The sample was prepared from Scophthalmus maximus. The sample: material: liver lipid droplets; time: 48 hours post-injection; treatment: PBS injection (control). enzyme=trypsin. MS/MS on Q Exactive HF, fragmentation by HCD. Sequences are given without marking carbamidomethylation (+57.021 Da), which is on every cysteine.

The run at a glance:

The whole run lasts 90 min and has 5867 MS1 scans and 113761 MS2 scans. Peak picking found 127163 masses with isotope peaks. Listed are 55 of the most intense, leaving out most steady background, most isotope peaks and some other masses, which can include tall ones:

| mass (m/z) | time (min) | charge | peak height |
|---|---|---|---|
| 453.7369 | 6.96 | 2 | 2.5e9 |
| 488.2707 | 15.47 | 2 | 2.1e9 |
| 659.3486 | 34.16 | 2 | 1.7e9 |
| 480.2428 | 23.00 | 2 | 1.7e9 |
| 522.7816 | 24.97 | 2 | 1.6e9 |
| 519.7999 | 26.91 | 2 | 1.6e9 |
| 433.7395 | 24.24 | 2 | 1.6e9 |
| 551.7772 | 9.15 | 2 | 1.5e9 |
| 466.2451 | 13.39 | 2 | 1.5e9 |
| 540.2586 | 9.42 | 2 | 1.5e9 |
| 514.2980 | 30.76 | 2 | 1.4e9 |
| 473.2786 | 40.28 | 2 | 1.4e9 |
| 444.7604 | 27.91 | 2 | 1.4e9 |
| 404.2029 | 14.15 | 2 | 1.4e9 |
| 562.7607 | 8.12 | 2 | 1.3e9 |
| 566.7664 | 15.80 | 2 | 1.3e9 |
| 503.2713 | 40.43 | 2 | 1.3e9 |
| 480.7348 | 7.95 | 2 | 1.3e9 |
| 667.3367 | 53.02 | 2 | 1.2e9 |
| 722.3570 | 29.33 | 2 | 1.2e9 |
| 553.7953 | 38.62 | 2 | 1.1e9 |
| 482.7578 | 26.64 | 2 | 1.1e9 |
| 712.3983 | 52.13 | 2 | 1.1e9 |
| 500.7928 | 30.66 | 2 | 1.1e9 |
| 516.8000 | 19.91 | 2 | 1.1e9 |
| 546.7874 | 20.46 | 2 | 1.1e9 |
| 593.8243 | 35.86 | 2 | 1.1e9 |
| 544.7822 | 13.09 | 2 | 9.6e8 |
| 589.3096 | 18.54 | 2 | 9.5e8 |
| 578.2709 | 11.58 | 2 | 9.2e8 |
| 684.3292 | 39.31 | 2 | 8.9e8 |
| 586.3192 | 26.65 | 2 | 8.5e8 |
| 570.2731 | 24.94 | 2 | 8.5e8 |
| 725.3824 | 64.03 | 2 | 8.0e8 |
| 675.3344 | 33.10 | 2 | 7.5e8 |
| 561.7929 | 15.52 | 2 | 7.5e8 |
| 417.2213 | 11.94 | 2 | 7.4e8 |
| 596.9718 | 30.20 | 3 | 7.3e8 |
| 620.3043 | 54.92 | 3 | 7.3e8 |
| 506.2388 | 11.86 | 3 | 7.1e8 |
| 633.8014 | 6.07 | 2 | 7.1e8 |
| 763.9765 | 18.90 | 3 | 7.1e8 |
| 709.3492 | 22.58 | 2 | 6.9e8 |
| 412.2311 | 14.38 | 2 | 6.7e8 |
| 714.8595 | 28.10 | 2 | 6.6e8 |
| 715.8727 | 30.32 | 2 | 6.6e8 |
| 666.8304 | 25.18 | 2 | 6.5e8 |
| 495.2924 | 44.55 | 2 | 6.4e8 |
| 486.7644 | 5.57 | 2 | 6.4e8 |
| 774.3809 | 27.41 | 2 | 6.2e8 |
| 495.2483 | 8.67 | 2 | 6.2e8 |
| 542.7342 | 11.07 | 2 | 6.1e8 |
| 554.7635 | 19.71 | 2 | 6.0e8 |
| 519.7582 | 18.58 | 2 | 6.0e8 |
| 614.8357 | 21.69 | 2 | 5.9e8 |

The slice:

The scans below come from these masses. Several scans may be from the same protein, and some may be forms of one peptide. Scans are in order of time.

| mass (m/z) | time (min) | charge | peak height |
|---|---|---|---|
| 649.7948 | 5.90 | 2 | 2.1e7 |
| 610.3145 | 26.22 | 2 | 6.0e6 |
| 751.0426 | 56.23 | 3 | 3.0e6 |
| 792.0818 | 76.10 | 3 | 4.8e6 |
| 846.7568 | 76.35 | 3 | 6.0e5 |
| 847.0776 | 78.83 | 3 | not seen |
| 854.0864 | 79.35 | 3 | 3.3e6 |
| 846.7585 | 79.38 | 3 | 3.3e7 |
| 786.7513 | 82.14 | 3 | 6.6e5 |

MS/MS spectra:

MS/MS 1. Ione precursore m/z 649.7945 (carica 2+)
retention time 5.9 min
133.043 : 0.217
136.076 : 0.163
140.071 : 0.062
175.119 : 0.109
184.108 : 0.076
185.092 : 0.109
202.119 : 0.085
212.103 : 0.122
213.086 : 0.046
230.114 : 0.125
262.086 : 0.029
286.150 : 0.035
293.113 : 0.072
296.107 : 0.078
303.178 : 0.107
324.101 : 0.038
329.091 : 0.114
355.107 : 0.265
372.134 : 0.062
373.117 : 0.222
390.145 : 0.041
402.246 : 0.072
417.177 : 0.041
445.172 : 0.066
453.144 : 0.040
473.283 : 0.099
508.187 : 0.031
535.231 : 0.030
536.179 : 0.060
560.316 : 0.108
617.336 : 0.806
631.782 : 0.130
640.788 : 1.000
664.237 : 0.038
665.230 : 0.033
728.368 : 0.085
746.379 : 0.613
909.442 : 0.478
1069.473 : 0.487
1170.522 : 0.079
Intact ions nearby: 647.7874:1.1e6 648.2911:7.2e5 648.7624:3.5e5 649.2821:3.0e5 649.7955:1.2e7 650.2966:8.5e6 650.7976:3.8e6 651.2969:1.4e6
Likeliest peptide: QTCYEGSAVQR
Confidence in the match: 0.99
Other possibilities: none
Peak assignments:
imm. C(cam) 133.04
imm. Y 136.08
y1 175.12
a2 202.12
b2-H2O 212.10
b2-NH3 213.09
b2 230.11
internal TC 262.09
y2-NH3 286.15
internal YE 293.11
internal CY-CO 296.11
y2 303.18
internal CY 324.10
b3-H2O 372.13
b3-NH3 373.12
b3 390.15
y3 402.25
internal CYE 453.14
y4 473.28
b4-NH3 536.18
y5 560.32
y6 617.34
p-H2O++ 640.79
b5-H2O 664.24
y7-H2O 728.37
y7 746.38
y8 909.44
y9 1069.47
y10 1170.52

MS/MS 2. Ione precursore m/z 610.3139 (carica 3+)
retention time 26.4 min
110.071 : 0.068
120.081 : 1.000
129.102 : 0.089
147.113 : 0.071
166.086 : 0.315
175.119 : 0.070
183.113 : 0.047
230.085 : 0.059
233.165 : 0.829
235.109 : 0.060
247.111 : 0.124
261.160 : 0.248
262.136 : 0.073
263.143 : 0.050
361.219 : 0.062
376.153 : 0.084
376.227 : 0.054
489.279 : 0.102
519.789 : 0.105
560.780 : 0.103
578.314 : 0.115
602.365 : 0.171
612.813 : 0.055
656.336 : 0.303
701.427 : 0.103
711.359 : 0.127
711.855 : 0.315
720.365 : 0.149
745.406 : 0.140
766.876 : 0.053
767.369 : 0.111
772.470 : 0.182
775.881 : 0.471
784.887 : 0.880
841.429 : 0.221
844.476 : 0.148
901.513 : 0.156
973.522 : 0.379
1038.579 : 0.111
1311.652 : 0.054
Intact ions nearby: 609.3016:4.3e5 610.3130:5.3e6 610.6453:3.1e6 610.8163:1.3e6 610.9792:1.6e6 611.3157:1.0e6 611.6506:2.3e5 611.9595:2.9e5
Likeliest peptide: FLEQSGEHEAVLQSVR
Confidence in the match: 0.99
Other possibilities: none
Peak assignments:
imm. H 110.07
imm. F 120.08
y1 175.12
a2 233.17
b2 261.16
y3 361.22
y4 489.28
y9++ 519.79
y5 602.37
y11++ 612.81
y12++ 656.34
y6 701.43
y13-H2O++ 711.36
y13-NH3++ 711.86
y13++ 720.37
y7 772.47
y14-H2O++ 775.88
y14++ 784.89
y15++ 841.43
y8 901.51
y9 1038.58
y12 1311.65

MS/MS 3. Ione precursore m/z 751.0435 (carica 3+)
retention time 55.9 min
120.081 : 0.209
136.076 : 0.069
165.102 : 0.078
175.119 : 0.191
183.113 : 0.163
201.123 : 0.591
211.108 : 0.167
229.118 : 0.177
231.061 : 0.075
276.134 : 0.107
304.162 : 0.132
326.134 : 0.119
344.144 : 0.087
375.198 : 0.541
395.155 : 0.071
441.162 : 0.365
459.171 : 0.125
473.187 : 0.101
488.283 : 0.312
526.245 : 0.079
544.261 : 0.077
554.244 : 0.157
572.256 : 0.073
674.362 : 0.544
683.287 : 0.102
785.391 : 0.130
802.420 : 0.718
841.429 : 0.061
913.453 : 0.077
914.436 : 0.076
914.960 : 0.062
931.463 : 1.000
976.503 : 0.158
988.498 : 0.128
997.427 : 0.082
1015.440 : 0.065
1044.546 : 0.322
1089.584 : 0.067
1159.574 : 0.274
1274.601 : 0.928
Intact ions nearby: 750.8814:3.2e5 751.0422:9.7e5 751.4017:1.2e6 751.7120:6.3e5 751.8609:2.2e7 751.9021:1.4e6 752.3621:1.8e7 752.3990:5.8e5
Likeliest peptide: FQFFLEQSGEHEAVLQSVR
Confidence in the match: 0.60
Other possibilities: none
Peak assignments:
imm. F 120.08
y1 175.12
b2 276.13
y15++ 841.43
y16++ 914.96
y17++ 988.50
Likely also present: EVDDLEQWIAER/2 at m/z 751.86, with b2 229.12, y2 304.16, b3 344.14, y3 375.20, b4 459.17, y4 488.28, b5 572.26, y5 674.36, y6 802.42, y7 931.46, b8 1015.44, y8 1044.55, y9 1159.57, y10 1274.60

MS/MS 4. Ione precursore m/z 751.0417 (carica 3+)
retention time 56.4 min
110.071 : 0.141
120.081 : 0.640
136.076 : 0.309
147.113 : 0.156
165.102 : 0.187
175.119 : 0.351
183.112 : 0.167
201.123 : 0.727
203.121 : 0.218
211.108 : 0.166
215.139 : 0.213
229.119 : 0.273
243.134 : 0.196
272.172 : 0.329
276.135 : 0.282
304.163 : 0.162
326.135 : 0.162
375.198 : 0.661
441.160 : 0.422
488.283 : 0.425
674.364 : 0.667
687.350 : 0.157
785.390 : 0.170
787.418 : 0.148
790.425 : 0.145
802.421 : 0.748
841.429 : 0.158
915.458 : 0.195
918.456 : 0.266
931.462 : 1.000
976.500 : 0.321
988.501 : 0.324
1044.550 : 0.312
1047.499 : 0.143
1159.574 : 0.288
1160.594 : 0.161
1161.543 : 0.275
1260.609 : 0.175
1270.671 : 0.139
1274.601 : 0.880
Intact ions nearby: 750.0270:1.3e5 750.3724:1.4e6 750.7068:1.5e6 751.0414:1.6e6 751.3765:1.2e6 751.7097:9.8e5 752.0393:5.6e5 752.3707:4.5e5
Likeliest peptide: FQFFLEQSGEHEAVLQSVR
Confidence in the match: 0.60
Other possibilities: none
Peak assignments:
imm. H 110.07
imm. F 120.08
y1 175.12
b2 276.14
y15++ 841.43
y17++ 988.50
Likely also present: EVDDLEQWIAER/2 at m/z 751.86, with b2 229.12, y2 304.16, y3 375.20, y4 488.28, y5 674.36, y6 802.42, y7 931.46, y8 1044.55, y9 1159.57, y10 1274.60

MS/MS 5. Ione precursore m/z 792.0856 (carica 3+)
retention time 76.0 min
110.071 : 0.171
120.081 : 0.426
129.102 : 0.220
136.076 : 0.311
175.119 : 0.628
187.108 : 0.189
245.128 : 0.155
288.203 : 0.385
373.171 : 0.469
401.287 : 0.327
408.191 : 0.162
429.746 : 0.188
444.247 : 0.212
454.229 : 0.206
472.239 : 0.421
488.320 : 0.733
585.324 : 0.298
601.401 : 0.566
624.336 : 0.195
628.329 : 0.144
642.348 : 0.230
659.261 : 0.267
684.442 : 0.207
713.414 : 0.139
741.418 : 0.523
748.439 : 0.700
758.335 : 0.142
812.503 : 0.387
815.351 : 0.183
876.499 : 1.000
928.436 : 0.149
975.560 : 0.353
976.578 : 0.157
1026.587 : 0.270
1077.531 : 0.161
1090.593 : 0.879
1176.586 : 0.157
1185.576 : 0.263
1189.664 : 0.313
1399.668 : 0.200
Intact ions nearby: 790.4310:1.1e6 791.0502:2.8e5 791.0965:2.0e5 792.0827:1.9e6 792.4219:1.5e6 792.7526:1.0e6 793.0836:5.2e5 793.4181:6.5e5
Likeliest peptide: SGLDVLGVGSGGGEVDVQM(+15.99)LSLLR
Confidence in the match: 0.90
Other possibilities: none
Peak assignments:
y1 175.12
y2 288.20
b4 373.17
y3 401.29
y7-H2O++ 429.75
a5 444.25
b5-H2O 454.23
b5 472.24
y4 488.32
b6 585.32
y5 601.40
b7-H2O 624.34
b7 642.35
y6-CH4SO 684.44
a8 713.41
b8 741.42
y6 748.44
y7-CH4SO 812.50
y7 876.50
y8 975.56
y9-CH4SO 1026.59
y9 1090.59
b14 1185.58
y10 1189.66
b16 1399.67

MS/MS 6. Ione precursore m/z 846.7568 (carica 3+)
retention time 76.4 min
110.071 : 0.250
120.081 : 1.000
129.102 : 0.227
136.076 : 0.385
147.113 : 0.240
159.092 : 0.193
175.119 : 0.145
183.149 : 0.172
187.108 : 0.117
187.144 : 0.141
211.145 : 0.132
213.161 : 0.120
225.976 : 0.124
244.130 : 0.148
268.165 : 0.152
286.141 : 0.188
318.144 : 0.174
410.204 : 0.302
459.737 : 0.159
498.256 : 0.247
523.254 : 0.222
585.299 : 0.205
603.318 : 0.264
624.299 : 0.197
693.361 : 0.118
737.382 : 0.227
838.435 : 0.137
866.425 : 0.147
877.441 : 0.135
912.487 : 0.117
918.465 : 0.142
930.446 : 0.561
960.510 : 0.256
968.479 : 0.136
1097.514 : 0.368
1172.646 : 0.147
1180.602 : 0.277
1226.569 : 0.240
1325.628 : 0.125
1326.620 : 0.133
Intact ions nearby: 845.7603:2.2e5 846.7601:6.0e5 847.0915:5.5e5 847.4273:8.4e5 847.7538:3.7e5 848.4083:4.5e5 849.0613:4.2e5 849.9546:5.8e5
Likeliest peptide: STFPAVPITADIVEGSSELTDNFK
Confidence in the match: 0.90
Other possibilities: none
Peak assignments:
imm. F 120.08
y1-H2O 129.10
y1 147.11
internal PI-CO 183.15
internal PI 211.15
internal IV 213.16
internal PAV 268.17
internal VEG 286.14
b3-H2O 318.14
internal PITAD 498.26
y4 523.25
b6-H2O 585.30
b6 603.32
y5 624.30
y6 737.38
y7 866.43
y18++ 968.48
y10 1097.51
y11 1226.57
y12 1325.63

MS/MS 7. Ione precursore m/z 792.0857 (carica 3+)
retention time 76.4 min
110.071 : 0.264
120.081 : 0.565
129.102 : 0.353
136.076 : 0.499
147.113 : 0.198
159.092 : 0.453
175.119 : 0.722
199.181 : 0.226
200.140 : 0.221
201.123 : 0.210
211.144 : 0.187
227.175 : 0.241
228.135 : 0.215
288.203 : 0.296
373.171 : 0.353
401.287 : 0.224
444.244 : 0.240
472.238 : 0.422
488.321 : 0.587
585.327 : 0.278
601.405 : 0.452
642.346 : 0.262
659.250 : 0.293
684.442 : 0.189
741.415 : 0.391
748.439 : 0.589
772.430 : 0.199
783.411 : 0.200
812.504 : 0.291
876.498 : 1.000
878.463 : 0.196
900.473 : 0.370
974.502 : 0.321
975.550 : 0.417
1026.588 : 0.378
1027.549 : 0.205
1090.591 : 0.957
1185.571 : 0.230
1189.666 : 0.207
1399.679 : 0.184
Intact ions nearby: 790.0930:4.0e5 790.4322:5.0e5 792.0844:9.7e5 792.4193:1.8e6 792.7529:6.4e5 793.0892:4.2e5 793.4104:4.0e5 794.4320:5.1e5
The same precursor as scan 5 and at about the same time. The peaks in common include that scan's y2, y3, y4, y5, y6, y7, y9 and y10.
Likeliest peptide: SGLDVLGVGSGGGEVDVQM(+15.99)LSLLR
Confidence in the match: 0.90
Other possibilities: none
Peak assignments:
y1 175.12
internal LL-CO 199.18
internal VQ-CO 200.14
internal LS 201.12
internal LL 227.18
internal VQ 228.14
y2 288.20
b4 373.17
y3 401.29
a5 444.24
b5 472.24
y4 488.32
b6 585.33
y5 601.41
b7 642.35
y6-CH4SO 684.44
b8 741.42
y6 748.44
y7-CH4SO 812.50
y7 876.50
y9-CH4SO 1026.59
y9 1090.59
b14 1185.57
y10 1189.67
b16 1399.68

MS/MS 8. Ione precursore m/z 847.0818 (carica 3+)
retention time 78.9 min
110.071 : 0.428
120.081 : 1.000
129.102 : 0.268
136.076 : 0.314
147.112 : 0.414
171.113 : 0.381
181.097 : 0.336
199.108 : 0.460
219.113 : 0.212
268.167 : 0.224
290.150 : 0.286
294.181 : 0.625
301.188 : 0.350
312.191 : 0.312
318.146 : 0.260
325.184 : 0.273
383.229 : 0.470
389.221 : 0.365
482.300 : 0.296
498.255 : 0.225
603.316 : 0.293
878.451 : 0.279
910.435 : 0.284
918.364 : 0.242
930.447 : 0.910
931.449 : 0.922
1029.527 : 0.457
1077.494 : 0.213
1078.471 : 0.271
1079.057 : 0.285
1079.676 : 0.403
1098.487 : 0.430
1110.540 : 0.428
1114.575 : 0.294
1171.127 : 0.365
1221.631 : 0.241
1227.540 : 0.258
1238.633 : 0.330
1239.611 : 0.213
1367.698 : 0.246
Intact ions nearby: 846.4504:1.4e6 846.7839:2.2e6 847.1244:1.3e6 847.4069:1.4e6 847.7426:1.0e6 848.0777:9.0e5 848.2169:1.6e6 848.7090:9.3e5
Against scan 6, this peptide measures about 0.97 Da heavier. The peaks in common include scan 6's b6 and y1. Shifted by that mass: that scan's y10 to 1098.49, y11 to 1227.54.
Likeliest peptide: STFPAVPITADIVEGSSELTDN(+0.98)FK
Confidence in the match: 0.55
Other possibilities: none
Peak assignments:
imm. F 120.08
y1-H2O 129.10
y1 147.11
internal PAV 268.17
y2 294.18
internal PIT 312.19
b3-H2O 318.15
internal PITA 383.23
internal PITAD 498.26
b6 603.32
y10 1098.49
y11 1227.54

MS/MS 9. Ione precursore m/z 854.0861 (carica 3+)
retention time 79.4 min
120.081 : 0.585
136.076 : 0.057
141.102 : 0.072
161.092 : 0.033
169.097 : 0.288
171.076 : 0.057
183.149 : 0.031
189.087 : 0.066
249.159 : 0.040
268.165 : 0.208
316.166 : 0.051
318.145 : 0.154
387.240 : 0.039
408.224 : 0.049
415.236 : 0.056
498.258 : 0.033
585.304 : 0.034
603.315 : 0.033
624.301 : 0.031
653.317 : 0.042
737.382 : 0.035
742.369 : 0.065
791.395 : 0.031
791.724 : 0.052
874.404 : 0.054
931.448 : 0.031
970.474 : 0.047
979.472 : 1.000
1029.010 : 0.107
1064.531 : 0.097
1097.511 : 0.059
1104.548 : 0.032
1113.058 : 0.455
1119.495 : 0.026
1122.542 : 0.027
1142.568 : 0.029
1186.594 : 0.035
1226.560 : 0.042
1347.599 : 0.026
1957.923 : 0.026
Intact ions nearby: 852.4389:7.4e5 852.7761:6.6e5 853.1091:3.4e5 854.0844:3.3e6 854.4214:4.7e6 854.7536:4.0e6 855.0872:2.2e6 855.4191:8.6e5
Relative to scan 6, the neutral mass is about 21.99 Da heavier. The peaks in common include that scan's b6, y5, y6, y10 and y11. Moved by the same mass, divided by the ion's charge: that scan's y18++ to 979.47.
Likeliest peptide: STFPAVPITADIVEGSSELTDNFK + a sodium ion in place of a proton (+21.982 Da) (site open)
Confidence in the match: 0.90
Other possibilities: none
Peak assignments:
imm. F 120.08
internal PA-CO 141.10
a2 161.09
internal PA 169.10
b2-H2O 171.08
b2 189.09
internal PAV 268.17
internal FPA 316.17
b3-H2O 318.15
y3 408.22
internal FPAV 415.24
b6-H2O 585.30
b6 603.32
y5 624.30
y6 737.38
y21+++ 742.37
y22+++ 791.40
y22+++ isotope 791.72
y16++ 874.40
y18-H2O++ 970.47
y18++ 979.47
y19++ 1029.01
y20++ 1064.53
y10 1097.51
b11-H2O 1104.55
y21++ 1113.06
b11 1122.54
y22++ 1186.59
y11 1226.56
y18 1957.92

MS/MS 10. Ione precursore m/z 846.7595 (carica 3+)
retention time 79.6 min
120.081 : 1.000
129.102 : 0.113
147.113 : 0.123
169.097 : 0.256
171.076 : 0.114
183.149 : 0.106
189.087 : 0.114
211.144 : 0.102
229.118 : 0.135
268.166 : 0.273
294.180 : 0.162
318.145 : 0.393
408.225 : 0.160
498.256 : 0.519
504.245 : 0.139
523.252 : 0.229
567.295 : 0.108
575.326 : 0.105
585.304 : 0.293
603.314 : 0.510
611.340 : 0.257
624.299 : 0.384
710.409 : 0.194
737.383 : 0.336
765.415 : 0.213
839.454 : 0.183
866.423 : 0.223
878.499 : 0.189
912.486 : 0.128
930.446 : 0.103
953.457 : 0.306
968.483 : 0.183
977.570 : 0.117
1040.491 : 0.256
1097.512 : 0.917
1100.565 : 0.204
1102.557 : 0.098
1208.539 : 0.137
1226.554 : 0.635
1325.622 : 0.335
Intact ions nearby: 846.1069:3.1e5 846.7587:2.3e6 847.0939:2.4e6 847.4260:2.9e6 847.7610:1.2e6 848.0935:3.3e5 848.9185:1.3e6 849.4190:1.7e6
Same precursor as scan 6, but 3 min later. Recurring here: scan 6's y4, y5, y6, y7, y10, y11, y12 and y18++.
Likeliest peptide: STFPAVPITADIVEGSSELTDNFK
Confidence in the match: 0.99
Other possibilities: none
Peak assignments:
imm. F 120.08
y1-H2O 129.10
y1 147.11
internal PA 169.10
b2-H2O 171.08
internal PI-CO 183.15
b2 189.09
internal PI 211.14
internal DI 229.12
internal PAV 268.17
y2 294.18
b3-H2O 318.15
y3 408.23
internal PITAD 498.26
b5 504.25
y4 523.25
b6-H2O 585.30
b6 603.31
internal PITADI 611.34
y5 624.30
y6 737.38
y7 866.42
y8 953.46
y18++ 968.48
y9 1040.49
y10 1097.51
b11 1100.57
y11-H2O 1208.54
y11 1226.55
y12 1325.62

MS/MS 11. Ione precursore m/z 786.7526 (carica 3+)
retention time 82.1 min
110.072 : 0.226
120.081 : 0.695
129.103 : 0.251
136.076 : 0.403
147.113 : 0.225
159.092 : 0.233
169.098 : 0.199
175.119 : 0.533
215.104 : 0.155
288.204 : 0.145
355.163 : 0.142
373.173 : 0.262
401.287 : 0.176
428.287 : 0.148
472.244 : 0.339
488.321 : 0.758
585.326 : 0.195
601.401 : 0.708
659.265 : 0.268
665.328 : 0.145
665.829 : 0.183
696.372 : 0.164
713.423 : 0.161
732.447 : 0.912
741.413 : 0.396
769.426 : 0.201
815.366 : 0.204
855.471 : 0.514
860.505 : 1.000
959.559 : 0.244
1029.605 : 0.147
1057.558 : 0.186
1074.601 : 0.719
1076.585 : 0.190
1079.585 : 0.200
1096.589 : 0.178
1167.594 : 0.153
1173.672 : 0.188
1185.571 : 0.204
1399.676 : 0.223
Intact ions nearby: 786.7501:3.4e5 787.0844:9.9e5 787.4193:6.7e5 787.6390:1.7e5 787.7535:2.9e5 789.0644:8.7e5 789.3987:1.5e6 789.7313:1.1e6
Against scan 5, the neutral mass is about 16.00 Da lighter. The peaks in common include that scan's b8, b14, b16, y1, y2, y3, y4 and y5. Moved by the same mass: scan 5's y6 to 732.45, y7 to 860.51, y8 to 959.56, y9 to 1074.60, y10 to 1173.67.
Likeliest peptide: SGLDVLGVGSGGGEVDVQMLSLLR
Confidence in the match: 0.99
Other possibilities: none
Peak assignments:
y1 175.12
internal DV 215.10
y2 288.20
b4-H2O 355.16
b4 373.17
y3 401.29
b5 472.24
y4 488.32
b6 585.33
y5 601.40
a8 713.42
y6 732.45
b8 741.41
y7 860.51
y8 959.56
y9-NH3 1057.56
y9 1074.60
y10 1173.67
b14 1185.57
b16 1399.68

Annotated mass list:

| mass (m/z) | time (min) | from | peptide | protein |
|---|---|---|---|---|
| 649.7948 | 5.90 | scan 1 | QTCYEGSAVQR | Histamine N-methyltransferase (A0A8D2ZLF9) |
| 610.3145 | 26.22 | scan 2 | FLEQSGEHEAVLQSVR | Histamine N-methyltransferase (A0A8D2ZLF9) |
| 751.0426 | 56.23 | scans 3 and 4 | FQFFLEQSGEHEAVLQSVR (uncertain) | Histamine N-methyltransferase (A0A8D2ZLF9), if the peptide is right |
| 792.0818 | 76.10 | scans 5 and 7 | SGLDVLGVGSGGGEVDVQM(+15.99)LSLLR | Histamine N-methyltransferase (A0A8D2ZLF9) |
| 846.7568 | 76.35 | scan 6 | STFPAVPITADIVEGSSELTDNFK | Histamine N-methyltransferase (A0A8D2ZLF9) |
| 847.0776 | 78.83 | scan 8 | STFPAVPITADIVEGSSELTDN(+0.98)FK (uncertain) | Histamine N-methyltransferase (A0A8D2ZLF9), if the peptide is right |
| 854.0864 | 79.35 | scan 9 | STFPAVPITADIVEGSSELTDNFK plus a sodium ion in place of a proton (+21.982 Da), site not determined | Histamine N-methyltransferase (A0A8D2ZLF9) |
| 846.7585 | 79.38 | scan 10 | STFPAVPITADIVEGSSELTDNFK | Histamine N-methyltransferase (A0A8D2ZLF9) |
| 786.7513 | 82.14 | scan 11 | SGLDVLGVGSGGGEVDVQMLSLLR | Histamine N-methyltransferase (A0A8D2ZLF9) |

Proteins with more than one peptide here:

- Scans 1, 2, 5, 6, 7, 9, 10 and 11: 4 peptides of Histamine N-methyltransferase (LOC118282524, A0A8D2ZLF9). These scans cover residues 289-299, 303-318 and 333-380 of its 572 residues. Scans 3, 4 and 8 may belong here too.